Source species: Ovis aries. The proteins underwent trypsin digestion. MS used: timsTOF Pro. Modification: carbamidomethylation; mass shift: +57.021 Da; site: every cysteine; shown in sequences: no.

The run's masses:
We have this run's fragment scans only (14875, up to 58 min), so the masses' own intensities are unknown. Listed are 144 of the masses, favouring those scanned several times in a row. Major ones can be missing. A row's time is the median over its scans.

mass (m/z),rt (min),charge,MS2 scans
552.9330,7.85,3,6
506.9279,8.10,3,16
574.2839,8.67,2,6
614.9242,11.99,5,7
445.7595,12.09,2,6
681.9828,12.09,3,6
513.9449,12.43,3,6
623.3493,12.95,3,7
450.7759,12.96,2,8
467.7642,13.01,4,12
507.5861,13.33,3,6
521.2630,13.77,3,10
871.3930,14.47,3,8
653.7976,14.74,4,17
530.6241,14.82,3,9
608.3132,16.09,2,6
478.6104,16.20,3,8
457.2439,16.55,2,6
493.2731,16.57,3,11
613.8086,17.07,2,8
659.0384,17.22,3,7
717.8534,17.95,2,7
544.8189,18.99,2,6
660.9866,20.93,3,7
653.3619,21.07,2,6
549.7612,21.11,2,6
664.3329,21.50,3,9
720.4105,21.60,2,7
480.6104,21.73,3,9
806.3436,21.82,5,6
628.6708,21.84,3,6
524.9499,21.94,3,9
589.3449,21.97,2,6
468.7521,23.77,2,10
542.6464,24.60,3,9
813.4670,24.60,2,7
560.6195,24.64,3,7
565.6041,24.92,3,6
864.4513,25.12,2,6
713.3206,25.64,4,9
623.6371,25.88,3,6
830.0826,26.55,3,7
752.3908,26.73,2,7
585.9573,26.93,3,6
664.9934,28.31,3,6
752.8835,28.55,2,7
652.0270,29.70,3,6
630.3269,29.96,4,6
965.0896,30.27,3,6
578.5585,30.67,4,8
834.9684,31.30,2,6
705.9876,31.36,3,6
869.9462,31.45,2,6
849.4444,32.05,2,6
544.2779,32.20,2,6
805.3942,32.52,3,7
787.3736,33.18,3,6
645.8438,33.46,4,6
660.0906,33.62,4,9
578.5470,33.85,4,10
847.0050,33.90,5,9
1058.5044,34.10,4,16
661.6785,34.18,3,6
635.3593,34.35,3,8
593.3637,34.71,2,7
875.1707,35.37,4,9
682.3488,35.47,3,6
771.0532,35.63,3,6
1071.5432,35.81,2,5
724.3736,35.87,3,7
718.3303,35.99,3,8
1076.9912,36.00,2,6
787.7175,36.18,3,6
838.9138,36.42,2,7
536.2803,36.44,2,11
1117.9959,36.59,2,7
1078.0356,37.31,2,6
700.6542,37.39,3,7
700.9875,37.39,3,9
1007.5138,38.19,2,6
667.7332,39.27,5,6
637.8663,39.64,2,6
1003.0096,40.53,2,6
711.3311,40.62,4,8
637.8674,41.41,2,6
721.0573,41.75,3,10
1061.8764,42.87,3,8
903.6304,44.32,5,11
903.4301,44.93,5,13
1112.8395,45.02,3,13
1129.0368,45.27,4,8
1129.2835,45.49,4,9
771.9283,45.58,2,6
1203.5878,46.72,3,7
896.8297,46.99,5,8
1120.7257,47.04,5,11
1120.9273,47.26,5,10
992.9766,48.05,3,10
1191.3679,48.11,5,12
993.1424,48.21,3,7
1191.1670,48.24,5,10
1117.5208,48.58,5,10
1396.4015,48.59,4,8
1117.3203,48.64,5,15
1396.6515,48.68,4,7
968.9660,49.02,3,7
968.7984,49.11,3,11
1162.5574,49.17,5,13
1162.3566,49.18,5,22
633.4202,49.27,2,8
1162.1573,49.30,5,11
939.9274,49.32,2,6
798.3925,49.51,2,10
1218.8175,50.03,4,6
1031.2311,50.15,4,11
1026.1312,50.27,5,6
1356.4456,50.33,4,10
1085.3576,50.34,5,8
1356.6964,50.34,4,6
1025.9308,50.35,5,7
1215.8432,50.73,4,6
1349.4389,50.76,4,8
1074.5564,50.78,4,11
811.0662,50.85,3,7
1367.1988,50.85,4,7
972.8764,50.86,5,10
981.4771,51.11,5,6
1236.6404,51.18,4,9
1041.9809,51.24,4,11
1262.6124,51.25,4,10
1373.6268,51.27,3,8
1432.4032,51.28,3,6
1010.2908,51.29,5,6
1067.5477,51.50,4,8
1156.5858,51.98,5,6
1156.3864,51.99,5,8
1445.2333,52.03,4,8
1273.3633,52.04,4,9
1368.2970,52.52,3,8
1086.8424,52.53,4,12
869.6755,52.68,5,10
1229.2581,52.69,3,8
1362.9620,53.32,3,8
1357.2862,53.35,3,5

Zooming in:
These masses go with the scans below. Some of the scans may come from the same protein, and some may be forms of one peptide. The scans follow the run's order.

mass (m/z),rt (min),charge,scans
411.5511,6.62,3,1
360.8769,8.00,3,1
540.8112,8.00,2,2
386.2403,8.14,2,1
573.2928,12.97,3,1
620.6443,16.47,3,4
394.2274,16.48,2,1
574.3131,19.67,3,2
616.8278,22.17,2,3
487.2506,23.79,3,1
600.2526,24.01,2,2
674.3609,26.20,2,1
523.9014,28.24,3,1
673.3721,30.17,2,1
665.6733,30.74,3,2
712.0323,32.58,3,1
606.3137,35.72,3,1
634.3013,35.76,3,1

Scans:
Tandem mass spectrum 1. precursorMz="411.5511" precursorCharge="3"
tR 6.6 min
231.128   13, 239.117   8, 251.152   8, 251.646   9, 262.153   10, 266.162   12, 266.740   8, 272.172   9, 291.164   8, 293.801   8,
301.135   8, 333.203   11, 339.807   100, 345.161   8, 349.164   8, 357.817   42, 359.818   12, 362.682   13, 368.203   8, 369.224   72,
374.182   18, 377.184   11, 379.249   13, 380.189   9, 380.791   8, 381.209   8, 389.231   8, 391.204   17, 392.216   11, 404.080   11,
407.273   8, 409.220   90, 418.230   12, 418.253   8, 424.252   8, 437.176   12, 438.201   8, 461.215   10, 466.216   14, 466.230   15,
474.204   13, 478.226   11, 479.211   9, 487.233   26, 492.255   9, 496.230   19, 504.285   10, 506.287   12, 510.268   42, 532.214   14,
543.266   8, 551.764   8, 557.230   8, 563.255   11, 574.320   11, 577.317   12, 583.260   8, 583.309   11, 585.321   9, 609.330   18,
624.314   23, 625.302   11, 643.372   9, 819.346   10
Annotated peaks:
- 262.153: y2 +SR
- 409.220: y3 +F
- 510.268: y4 +T
- 624.314: y5 +N
- 377.184: y6^2 +E
- 496.230: y8^2 +HT
- 379.249: b3 +LKH
- 609.330: b5 +TE
- 391.204: y3-H2O
- 492.255: y4-H2O
- 487.233: y8-H2O^2
- 551.764: y9-NH3^2
Proposed sequence: LKHTENTFSR, 0.99

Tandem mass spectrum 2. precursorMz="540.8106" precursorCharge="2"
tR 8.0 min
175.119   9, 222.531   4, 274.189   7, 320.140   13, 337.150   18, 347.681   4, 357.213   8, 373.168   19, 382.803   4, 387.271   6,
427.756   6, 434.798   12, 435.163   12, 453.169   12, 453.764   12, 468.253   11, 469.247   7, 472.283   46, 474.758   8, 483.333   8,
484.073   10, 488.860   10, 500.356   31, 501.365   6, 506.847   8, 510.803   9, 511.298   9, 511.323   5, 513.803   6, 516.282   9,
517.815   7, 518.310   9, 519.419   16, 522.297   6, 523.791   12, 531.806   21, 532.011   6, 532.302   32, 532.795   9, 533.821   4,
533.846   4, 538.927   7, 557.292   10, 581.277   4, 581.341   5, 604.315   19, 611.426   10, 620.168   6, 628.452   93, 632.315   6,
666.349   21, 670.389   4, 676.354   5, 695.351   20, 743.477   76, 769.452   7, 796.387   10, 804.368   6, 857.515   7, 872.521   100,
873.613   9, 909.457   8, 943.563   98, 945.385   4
Annotated peaks:
- 175.119: y1 +R
- 274.189: y2 +V
- 387.271: y3 +I
- 500.356: y4 +L
- 628.452: y5 +K
- 743.477: y6 +D
- 872.521: y7 +E
- 943.563: y8 +A
- 472.283: y8^2
- 453.169: b4
- 581.277: b5 +K
- 347.681: b6^2 +L
- 483.333: y4-NH3
- 611.426: y5-NH3
- 427.756: y7-H2O^2
- 320.140: b3-H2O
- 435.163: b4-H2O
- 531.806: prec-H2O^2
- 532.302: prec-NH3^2
- 357.213: internal-DKL
Proposed sequence: HAEDKLIVR, 0.99

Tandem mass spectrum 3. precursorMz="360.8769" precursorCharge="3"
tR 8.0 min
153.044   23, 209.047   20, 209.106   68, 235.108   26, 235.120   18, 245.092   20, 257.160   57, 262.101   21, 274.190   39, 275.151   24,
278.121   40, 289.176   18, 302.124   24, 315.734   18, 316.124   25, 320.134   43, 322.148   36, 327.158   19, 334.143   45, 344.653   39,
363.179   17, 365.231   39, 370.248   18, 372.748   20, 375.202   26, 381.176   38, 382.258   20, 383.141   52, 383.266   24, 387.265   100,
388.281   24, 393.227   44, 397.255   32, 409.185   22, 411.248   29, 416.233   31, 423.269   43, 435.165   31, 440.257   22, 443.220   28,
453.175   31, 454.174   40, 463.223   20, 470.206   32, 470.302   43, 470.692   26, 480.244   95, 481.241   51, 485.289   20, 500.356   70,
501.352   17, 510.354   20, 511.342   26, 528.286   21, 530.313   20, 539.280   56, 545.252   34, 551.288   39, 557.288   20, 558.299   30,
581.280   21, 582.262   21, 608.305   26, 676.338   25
The same neutral mass as scan 2, at another charge and at about the same time. Shared peaks include scan 2's b4, y2, y3 and y4.
Annotated peaks:
- 274.190: y2 +VR
- 387.265: y3 +I
- 500.356: y4 +L
- 209.106: b2 +HA
- 453.175: b4 +ED
- 257.160: y2-NH3
- 370.248: y3-NH3
- 320.134: b3-H2O
- 435.165: b4-H2O
- 676.338: b6-H2O
- 470.302: internal-DKLI
Proposed sequence: HAEDKLIVR, 0.99

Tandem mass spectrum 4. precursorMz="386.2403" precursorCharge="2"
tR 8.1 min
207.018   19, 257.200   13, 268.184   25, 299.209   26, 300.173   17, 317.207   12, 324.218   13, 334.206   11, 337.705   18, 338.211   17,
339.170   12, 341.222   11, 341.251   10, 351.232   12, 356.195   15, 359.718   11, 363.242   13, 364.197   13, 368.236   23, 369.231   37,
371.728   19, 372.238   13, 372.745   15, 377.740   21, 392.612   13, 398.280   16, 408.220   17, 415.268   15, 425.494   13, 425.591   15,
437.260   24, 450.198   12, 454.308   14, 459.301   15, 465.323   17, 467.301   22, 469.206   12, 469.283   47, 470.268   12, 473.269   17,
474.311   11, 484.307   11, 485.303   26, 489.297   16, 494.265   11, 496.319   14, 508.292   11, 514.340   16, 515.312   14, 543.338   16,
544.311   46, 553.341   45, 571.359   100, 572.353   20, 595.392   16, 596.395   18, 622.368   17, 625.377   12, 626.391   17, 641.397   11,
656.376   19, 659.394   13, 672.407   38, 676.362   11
Annotated peaks: none made
Proposed sequence: unassigned

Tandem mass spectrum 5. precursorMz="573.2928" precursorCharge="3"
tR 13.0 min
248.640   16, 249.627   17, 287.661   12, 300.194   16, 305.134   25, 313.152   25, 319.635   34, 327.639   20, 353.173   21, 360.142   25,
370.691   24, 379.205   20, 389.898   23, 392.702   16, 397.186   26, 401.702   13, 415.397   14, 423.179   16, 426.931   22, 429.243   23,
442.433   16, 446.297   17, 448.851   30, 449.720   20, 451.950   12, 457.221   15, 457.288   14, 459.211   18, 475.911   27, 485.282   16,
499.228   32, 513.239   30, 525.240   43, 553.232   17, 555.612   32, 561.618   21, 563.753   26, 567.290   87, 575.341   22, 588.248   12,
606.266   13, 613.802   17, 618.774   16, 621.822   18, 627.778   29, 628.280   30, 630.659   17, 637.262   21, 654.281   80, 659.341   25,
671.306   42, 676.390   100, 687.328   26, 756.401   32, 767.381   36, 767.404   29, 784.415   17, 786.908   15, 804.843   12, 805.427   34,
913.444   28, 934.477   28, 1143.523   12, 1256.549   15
Annotated peaks:
- 446.297: y4
- 575.341: y5 +E
- 676.390: y6 +T
- 805.427: y7 +E
- 934.477: y8 +E
- 671.306: b5
- 392.702: b6^2 +L
- 913.444: b7 +E
- 457.221: b7^2
- 1143.523: b9 +ET
- 397.186: b3-NH3
- 525.240: b4-NH3
- 654.281: b5-NH3
- 767.381: b6-NH3
- 513.239: b8-NH3^2
- 563.753: b9-NH3^2
- 627.778: b10-H2O^2
- 628.280: b10-NH3^2
- 567.290: prec-H2O^3
- 300.194: internal-VVT
- 360.142: internal-EET
- 459.211: internal-ETEV
Proposed sequence: QERQELEETEVVTK, 0.90

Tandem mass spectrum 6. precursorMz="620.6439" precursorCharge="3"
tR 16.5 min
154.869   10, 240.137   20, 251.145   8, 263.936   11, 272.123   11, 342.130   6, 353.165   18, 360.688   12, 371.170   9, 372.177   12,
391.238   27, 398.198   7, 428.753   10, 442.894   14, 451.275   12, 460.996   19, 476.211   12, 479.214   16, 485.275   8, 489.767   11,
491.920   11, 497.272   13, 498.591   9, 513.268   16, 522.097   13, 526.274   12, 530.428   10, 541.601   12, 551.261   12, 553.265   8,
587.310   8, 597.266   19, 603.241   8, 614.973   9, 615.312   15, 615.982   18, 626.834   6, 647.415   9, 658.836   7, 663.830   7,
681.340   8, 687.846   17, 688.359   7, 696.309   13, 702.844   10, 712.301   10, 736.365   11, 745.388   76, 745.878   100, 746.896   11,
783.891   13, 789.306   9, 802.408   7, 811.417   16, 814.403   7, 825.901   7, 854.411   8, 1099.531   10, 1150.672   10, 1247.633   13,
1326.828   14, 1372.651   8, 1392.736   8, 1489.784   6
Annotated peaks:
- 391.238: y3 +PFK
- 647.415: y5 +KK
- 489.767: y8^2 +SED
- 1489.784: y13
- 745.388: y13^2
- 240.137: b2 +[Gln->pyro-Glu]-QK
- 371.170: b3 +M
- 597.266: b5 +PE
- 712.301: b6 +D
- 783.891: b14^2
- 687.846: y12-H2O^2
- 736.365: y13-H2O^2
- 353.165: b3-H2O
- 476.211: b9-H2O^2
- 614.973: prec-NH3^3
- 342.130: internal-PED
- 615.312: prec-NH3^3 13C
Proposed sequence: [Gln->pyro-Glu]-QKMPEDGLSEDKKPFK, 0.99

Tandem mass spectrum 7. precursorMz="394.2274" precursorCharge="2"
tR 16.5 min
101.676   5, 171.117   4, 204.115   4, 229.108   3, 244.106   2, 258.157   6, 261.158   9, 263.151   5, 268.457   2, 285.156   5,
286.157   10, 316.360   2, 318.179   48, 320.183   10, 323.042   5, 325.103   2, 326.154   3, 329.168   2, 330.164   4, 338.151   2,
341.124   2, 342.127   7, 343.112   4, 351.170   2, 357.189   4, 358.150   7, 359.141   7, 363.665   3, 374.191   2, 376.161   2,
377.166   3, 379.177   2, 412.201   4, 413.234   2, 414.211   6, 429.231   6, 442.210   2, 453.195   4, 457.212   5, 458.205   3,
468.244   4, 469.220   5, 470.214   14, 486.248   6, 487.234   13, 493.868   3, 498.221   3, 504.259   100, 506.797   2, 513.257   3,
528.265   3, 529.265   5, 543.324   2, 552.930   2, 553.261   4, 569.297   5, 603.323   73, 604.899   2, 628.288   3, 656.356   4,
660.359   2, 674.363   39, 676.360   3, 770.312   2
Annotated peaks:
- 261.158: y2 +NK
- 318.179: y3 +G
- 504.259: y4 +W
- 603.323: y5 +V
- 674.363: y6 +A
- 486.248: y4-H2O
- 487.234: y4-NH3
- 329.168: y6-NH3^2
- 286.157: internal-VW
- 358.150: internal-WGN
Proposed sequence: LAVWGNK, 0.99

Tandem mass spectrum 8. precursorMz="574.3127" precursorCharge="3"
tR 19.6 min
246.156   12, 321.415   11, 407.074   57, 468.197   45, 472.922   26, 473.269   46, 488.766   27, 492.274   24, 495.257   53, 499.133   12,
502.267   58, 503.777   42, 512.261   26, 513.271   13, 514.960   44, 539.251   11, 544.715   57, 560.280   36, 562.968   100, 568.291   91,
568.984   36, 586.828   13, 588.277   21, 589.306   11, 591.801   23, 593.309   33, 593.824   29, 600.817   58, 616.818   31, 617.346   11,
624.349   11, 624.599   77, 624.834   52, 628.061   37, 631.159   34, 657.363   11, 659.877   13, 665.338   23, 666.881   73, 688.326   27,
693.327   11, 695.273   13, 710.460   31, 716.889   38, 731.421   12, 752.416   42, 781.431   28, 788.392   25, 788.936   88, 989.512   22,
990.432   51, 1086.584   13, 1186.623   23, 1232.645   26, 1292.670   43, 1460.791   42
Annotated peaks:
- 503.777: y8^2
- 568.291: y9^2 +E
- 624.834: y10^2 +I
- 788.936: y13^2 +SLK
- 473.269: b5
- 600.817: b11^2
- 1460.791: b13 +FL
- 989.512: y8-NH3
- 495.257: y8-NH3^2
- 591.801: b11-H2O^2
- 665.338: b12-H2O^2
Proposed sequence: GSSLKIEERAEFLNK, 0.90

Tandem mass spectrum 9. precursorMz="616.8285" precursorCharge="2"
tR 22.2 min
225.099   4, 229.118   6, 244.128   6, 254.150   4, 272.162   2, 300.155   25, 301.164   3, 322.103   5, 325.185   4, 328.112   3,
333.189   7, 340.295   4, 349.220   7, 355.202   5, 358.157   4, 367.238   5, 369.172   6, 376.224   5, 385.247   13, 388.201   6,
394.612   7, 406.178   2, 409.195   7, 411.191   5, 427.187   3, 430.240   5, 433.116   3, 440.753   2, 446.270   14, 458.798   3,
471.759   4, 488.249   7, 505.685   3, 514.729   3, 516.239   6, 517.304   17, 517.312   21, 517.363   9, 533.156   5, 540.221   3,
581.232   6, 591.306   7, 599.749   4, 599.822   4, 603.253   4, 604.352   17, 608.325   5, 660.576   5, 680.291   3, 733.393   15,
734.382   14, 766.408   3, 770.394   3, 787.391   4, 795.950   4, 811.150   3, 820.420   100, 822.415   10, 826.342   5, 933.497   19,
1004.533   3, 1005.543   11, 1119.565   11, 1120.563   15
Annotated peaks:
- 333.189: y3 +ASR
- 446.270: y4 +L
- 517.312: y5 +A
- 604.352: y6 +S
- 733.393: y7 +E
- 820.420: y8 +S
- 933.497: y9 +I
- 1004.533: y10 +A
- 1119.565: y11 +D
- 229.118: b2 +ID
- 300.155: b3 +A
- 787.391: b8
- 272.162: a3
- 608.325: prec-NH3^2
Proposed sequence: IDAISESALASR, 0.99

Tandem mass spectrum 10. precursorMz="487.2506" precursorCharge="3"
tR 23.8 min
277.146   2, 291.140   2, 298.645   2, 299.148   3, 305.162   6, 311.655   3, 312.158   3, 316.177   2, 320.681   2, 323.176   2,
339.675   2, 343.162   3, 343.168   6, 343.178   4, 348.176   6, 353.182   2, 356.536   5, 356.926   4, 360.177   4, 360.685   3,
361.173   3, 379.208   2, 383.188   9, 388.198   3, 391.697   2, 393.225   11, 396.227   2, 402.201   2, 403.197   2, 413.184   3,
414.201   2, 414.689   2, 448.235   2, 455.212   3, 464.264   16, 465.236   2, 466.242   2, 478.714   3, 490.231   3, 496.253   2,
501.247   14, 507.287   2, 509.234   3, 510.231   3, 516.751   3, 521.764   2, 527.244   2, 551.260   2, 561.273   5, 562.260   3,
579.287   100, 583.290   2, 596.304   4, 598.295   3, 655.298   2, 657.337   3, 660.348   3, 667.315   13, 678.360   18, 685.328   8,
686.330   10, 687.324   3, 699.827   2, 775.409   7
Annotated peaks:
- 393.225: y3 +AFR
- 464.264: y4 +A
- 579.287: y5 +D
- 678.360: y6 +V
- 775.409: y7 +P
- 501.247: b4
- 598.295: b5 +P
- 685.328: b6 +S
- 343.168: b6^2
- 391.697: b7^2 +P
- 305.162: y2-NH3
- 561.273: y5-H2O
- 562.260: y5-NH3
- 660.348: y6-H2O
- 379.208: y7-H2O^2
- 413.184: b3-NH3
- 291.140: b5-NH3^2
- 667.315: b6-H2O
- 383.188: b7-NH3^2
- 490.231: b9-NH3^2
- 657.337: a6
- 312.158: internal-PVD
- 353.182: internal-APSP
Proposed sequence: WKDAPSPVDAAFR, 0.99

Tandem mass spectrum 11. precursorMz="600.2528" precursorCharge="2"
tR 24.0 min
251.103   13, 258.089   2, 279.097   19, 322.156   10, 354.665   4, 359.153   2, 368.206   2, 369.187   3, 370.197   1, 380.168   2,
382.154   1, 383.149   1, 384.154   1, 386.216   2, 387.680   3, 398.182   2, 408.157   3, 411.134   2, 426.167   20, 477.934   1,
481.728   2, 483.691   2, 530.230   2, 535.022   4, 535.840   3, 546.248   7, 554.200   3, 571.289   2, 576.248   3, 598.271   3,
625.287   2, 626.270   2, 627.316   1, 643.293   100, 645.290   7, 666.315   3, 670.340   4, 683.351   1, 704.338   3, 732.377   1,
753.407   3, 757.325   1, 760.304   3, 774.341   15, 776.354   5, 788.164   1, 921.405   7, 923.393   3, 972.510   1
Annotated peaks:
- 386.216: y3 +PNR
- 546.248: y4 +C
- 643.293: y5 +P
- 322.156: y5^2
- 774.341: y6 +M
- 387.680: y6^2
- 921.405: y7 +F
- 279.097: b2 +DY
- 426.167: b3 +F
- 368.206: y3-H2O
- 369.187: y3-NH3
- 626.270: y5-NH3
- 757.325: y6-NH3
- 408.157: b3-H2O
- 251.103: a2
Proposed sequence: DYFMPCPNR, 0.99

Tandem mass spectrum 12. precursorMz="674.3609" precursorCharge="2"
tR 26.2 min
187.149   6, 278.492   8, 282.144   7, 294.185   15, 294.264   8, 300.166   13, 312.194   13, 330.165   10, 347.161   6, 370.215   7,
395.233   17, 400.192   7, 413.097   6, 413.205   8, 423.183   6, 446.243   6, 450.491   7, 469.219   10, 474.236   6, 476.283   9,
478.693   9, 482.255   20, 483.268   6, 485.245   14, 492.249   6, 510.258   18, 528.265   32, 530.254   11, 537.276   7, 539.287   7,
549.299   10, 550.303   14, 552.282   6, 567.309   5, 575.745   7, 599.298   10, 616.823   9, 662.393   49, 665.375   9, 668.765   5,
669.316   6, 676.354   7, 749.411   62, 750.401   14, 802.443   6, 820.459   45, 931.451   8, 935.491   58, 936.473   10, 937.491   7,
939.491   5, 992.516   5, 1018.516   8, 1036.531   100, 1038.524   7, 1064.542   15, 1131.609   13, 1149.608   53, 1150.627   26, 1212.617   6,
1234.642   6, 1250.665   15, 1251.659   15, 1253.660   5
Annotated peaks:
- 549.299: y5
- 662.393: y6 +L
- 749.411: y7 +S
- 820.459: y8 +A
- 935.491: y9 +D
- 1036.531: y10 +T
- 1149.608: y11 +I
- 1250.665: y12 +T
- 312.194: b3 +PTI
- 528.265: b5 +TD
- 599.298: b6 +A
- 802.443: y8-H2O
- 1018.516: y10-H2O
- 1131.609: y11-H2O
- 616.823: y12-H2O^2
- 294.185: b3-H2O
- 395.233: b4-H2O
- 510.258: b5-H2O
- 330.165: internal-ITD
- 1251.659: y12 13C
Proposed sequence: PTITDASLSLSSR, 0.99

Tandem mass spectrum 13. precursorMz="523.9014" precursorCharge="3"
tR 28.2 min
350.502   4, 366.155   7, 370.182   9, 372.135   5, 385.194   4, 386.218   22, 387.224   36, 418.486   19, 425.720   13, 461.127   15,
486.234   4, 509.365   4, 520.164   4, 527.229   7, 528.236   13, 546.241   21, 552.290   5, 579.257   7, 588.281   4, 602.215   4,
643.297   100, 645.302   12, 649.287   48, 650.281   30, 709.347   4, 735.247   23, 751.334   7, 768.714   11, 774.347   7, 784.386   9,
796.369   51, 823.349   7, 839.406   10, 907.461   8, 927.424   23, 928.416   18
Relative to scan 11, this peptide measures about 370.19 Da heavier. The peaks in common include scan 11's y3, y4, y5 and y6. Shifted by that mass: that scan's b2 to 649.287 (b5 here), b3 to 796.369 (b6 here).
Annotated peaks:
- 386.218: y3 +PNR
- 546.241: y4 +C
- 643.297: y5 +P
- 774.347: y6 +M
- 486.234: b4
- 649.287: b5 +Y
- 796.369: b6 +F
- 927.424: b7 +M
- 528.236: y4-H2O
- 372.135: internal-CPN
Proposed sequence: DVRDYFMPCPNR, 0.99

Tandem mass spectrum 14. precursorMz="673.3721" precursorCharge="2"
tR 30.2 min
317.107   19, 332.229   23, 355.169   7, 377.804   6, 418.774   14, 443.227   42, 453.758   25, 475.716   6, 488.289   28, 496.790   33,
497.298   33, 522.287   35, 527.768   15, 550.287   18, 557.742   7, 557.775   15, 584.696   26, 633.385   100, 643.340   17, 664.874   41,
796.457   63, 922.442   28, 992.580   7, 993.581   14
Annotated peaks:
- 332.229: y3 +GKK
- 633.385: y6 +TSL
- 796.457: y7 +Y
- 992.580: y9 +PV
- 496.790: y9^2
- 550.287: b5
Proposed sequence: [Gln->pyro-Glu]-QLEPVYTSLGKK, 0.90

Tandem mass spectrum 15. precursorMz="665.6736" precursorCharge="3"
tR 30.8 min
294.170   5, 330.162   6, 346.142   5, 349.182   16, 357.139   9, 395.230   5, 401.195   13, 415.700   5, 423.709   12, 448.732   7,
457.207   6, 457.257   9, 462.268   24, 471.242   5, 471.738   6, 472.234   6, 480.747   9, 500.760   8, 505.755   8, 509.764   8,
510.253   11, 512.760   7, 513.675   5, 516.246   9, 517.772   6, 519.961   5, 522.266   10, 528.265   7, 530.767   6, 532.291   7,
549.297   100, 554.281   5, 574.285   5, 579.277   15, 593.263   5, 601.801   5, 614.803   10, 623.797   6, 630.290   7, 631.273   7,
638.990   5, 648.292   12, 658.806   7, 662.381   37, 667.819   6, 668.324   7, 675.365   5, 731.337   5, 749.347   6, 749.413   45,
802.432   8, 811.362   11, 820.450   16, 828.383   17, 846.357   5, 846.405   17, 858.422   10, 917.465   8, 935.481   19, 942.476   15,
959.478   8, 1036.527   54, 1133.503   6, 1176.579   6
Compared with scan 12, this peptide measures about 647.29 Da heavier. Recurring here: that scan's y5, y6, y7, y8, y9 and y10. Shifted by that mass: that scan's b3 to 959.478 (b8 here).
Annotated peaks:
- 349.182: y3 +SSR
- 462.268: y4 +L
- 549.297: y5 +S
- 662.381: y6 +L
- 749.413: y7 +S
- 820.450: y8 +A
- 935.481: y9 +D
- 1036.527: y10 +T
- 648.292: b5
- 846.405: b7 +PT
- 423.709: b7^2
- 959.478: b8 +I
- 530.767: b9^2 +T
- 623.797: b11^2 +DA
- 802.432: y8-H2O
- 917.465: y9-H2O
- 509.764: y10-H2O^2
- 510.253: y10-NH3^2
- 516.246: b4-NH3
- 630.290: b5-H2O
- 631.273: b5-NH3
- 828.383: b7-H2O
- 471.242: b8-H2O^2
- 471.738: b8-NH3^2
- 579.277: b10-H2O^2
- 614.803: b11-H2O^2
- 658.806: b12-NH3^2
- 858.422: b16-H2O^2
- 528.265: internal-PTITD
Proposed sequence: QKEFDPTITDASLSLSSR, 0.99

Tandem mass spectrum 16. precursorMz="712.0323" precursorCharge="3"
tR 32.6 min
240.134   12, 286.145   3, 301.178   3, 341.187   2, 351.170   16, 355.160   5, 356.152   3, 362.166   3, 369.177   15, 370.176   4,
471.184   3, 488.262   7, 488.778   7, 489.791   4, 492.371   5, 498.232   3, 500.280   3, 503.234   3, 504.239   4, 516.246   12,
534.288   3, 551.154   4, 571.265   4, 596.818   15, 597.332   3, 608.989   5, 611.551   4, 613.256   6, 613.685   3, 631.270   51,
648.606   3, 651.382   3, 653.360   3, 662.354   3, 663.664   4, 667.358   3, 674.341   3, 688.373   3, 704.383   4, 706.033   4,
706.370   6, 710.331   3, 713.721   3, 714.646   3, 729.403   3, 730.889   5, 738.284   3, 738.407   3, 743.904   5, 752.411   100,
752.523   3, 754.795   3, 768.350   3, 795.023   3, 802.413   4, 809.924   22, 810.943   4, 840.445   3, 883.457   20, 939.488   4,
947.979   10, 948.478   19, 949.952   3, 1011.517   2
Annotated peaks:
- 488.778: y9^2
- 596.818: y11^2 +TD
- 653.360: y12^2 +I
- 752.411: y14^2 +PT
- 809.924: y15^2 +D
- 883.457: y16^2 +F
- 947.979: y17^2 +E
- 240.134: b2 +[Gln->pyro-Glu]-QK
- 369.177: b3 +E
- 516.246: b4 +F
- 631.270: b5 +D
- 488.262: y4-NH3
- 301.178: y5-NH3^2
- 688.373: y6-NH3
- 743.904: y14-NH3^2
- 351.170: b3-H2O
- 498.232: b4-H2O
- 356.152: b6-NH3^2
- 706.033: prec-H2O^3
- 706.370: prec-H2O^3 13C
- 948.478: y17^2 13C
Proposed sequence: [Gln->pyro-Glu]-QKEFDPTITDASLSLSSRR, 0.90

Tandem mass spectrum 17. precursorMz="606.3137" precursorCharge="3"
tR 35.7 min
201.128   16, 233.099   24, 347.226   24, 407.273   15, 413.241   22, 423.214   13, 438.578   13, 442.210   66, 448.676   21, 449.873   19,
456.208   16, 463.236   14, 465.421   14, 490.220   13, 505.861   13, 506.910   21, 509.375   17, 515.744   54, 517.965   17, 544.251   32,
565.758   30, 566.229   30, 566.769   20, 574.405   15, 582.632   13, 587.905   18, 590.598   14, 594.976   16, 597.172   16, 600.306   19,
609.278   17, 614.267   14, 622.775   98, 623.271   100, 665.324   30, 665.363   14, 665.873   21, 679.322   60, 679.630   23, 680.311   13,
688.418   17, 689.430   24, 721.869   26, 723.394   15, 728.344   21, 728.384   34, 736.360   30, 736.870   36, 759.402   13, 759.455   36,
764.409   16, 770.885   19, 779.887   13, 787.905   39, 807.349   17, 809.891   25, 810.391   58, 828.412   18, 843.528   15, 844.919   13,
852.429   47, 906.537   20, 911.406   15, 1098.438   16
Annotated peaks:
- 347.226: y3 +LSK
- 688.418: y6 +DLL
- 759.455: y7 +A
- 906.537: y8 +F
- 787.905: y13^2
- 852.429: y14^2 +E
- 911.406: b7
- 456.208: b7^2
- 622.775: b10^2 +FAD
- 679.322: b11^2 +L
- 614.267: b10-NH3^2
- 600.306: prec-H2O^3
- 413.241: internal-ADLL
- 423.214: internal-REH
- 623.271: b10^2 13C
Proposed sequence: LEMDREHFADLLLSK, 0.99

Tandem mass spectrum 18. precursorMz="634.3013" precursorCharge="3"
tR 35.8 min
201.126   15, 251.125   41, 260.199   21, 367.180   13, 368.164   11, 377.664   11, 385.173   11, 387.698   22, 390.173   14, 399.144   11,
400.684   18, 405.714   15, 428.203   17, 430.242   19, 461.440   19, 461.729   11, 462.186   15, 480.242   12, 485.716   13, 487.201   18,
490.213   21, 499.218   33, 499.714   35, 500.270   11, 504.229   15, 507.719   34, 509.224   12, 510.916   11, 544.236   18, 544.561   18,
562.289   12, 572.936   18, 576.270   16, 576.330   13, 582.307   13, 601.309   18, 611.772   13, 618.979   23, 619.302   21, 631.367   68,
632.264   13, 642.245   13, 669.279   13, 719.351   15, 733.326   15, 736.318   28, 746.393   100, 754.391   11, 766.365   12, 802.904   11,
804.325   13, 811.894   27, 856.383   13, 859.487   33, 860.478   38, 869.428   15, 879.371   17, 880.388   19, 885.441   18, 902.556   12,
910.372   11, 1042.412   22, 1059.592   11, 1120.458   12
Annotated peaks:
- 260.199: y2 +LK
- 631.367: y5 +LEE
- 746.393: y6 +D
- 859.487: y7 +I
- 430.242: y7^2
- 754.391: y13^2
- 811.894: y14^2 +D
- 885.441: y15^2 +F
- 879.371: b8
- 1042.412: b9 +Y
- 500.270: y4-H2O
- 802.904: y14-H2O^2
- 504.229: b4-H2O
- 804.325: b7-H2O
- 251.125: a2
Proposed sequence: MFDKNADGYIDLEELK, 0.90

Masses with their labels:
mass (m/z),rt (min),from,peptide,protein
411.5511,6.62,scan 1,LKHTENTFSR,CALD1
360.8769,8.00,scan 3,HAEDKLIVR,ORM1
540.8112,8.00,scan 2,HAEDKLIVR,ORM1
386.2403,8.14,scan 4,not assigned,-
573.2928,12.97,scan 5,QERQELEETEVVTK,CALD1
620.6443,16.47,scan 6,[Gln->pyro-Glu]-QKMPEDGLSEDKKPFK,CALD1
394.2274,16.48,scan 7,LAVWGNK,Uncharacterized protein (A0AC11B8Z4)
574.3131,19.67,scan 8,GSSLKIEERAEFLNK,CALD1
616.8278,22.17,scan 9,IDAISESALASR,Protein disulfide-isomerase A4 (A0A6P7E144)
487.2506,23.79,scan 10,WKDAPSPVDAAFR,HPX
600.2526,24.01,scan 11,DYFMPCPNR,HPX
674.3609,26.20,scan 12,PTITDASLSLSSR,CALD1
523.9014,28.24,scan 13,DVRDYFMPCPNR,HPX
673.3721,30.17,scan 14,[Gln->pyro-Glu]-QLEPVYTSLGKK,Protein disulfide-isomerase A4 (A0A6P7E144)
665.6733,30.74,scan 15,QKEFDPTITDASLSLSSR,CALD1
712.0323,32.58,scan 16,[Gln->pyro-Glu]-QKEFDPTITDASLSLSSRR,CALD1
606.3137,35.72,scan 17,LEMDREHFADLLLSK,ORM1
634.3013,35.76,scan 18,MFDKNADGYIDLEELK,"Troponin C, slow skeletal and cardiac muscles (A0A835ZNN5)"

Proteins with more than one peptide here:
- Scans 1, 5, 6, 8, 12, 15 and 16: 7 peptides of Caldesmon 1 (CALD1, A0AC11AMB6). These scans cover residues 112-130, 151-164, 495-504, 611-626 and 632-646 of its 783 residues.
- Scans 2, 3 and 17: 2 peptides of Uncharacterized protein (ORM1, A0AC11C2U5). These scans cover residues 74-82 and 110-124 of its 202 residues.
- Scans 9 and 14: 2 peptides of Protein disulfide-isomerase A4 (JEQ12_015860, A0A6P7E144). These scans cover residues 120-131 and 559-570 of its 644 residues.
- Scans 10, 11 and 13: 3 peptides of Hemopexin (HPX, A0AC11BH07). These scans cover residues 92-104 and 224-235 of its 459 residues.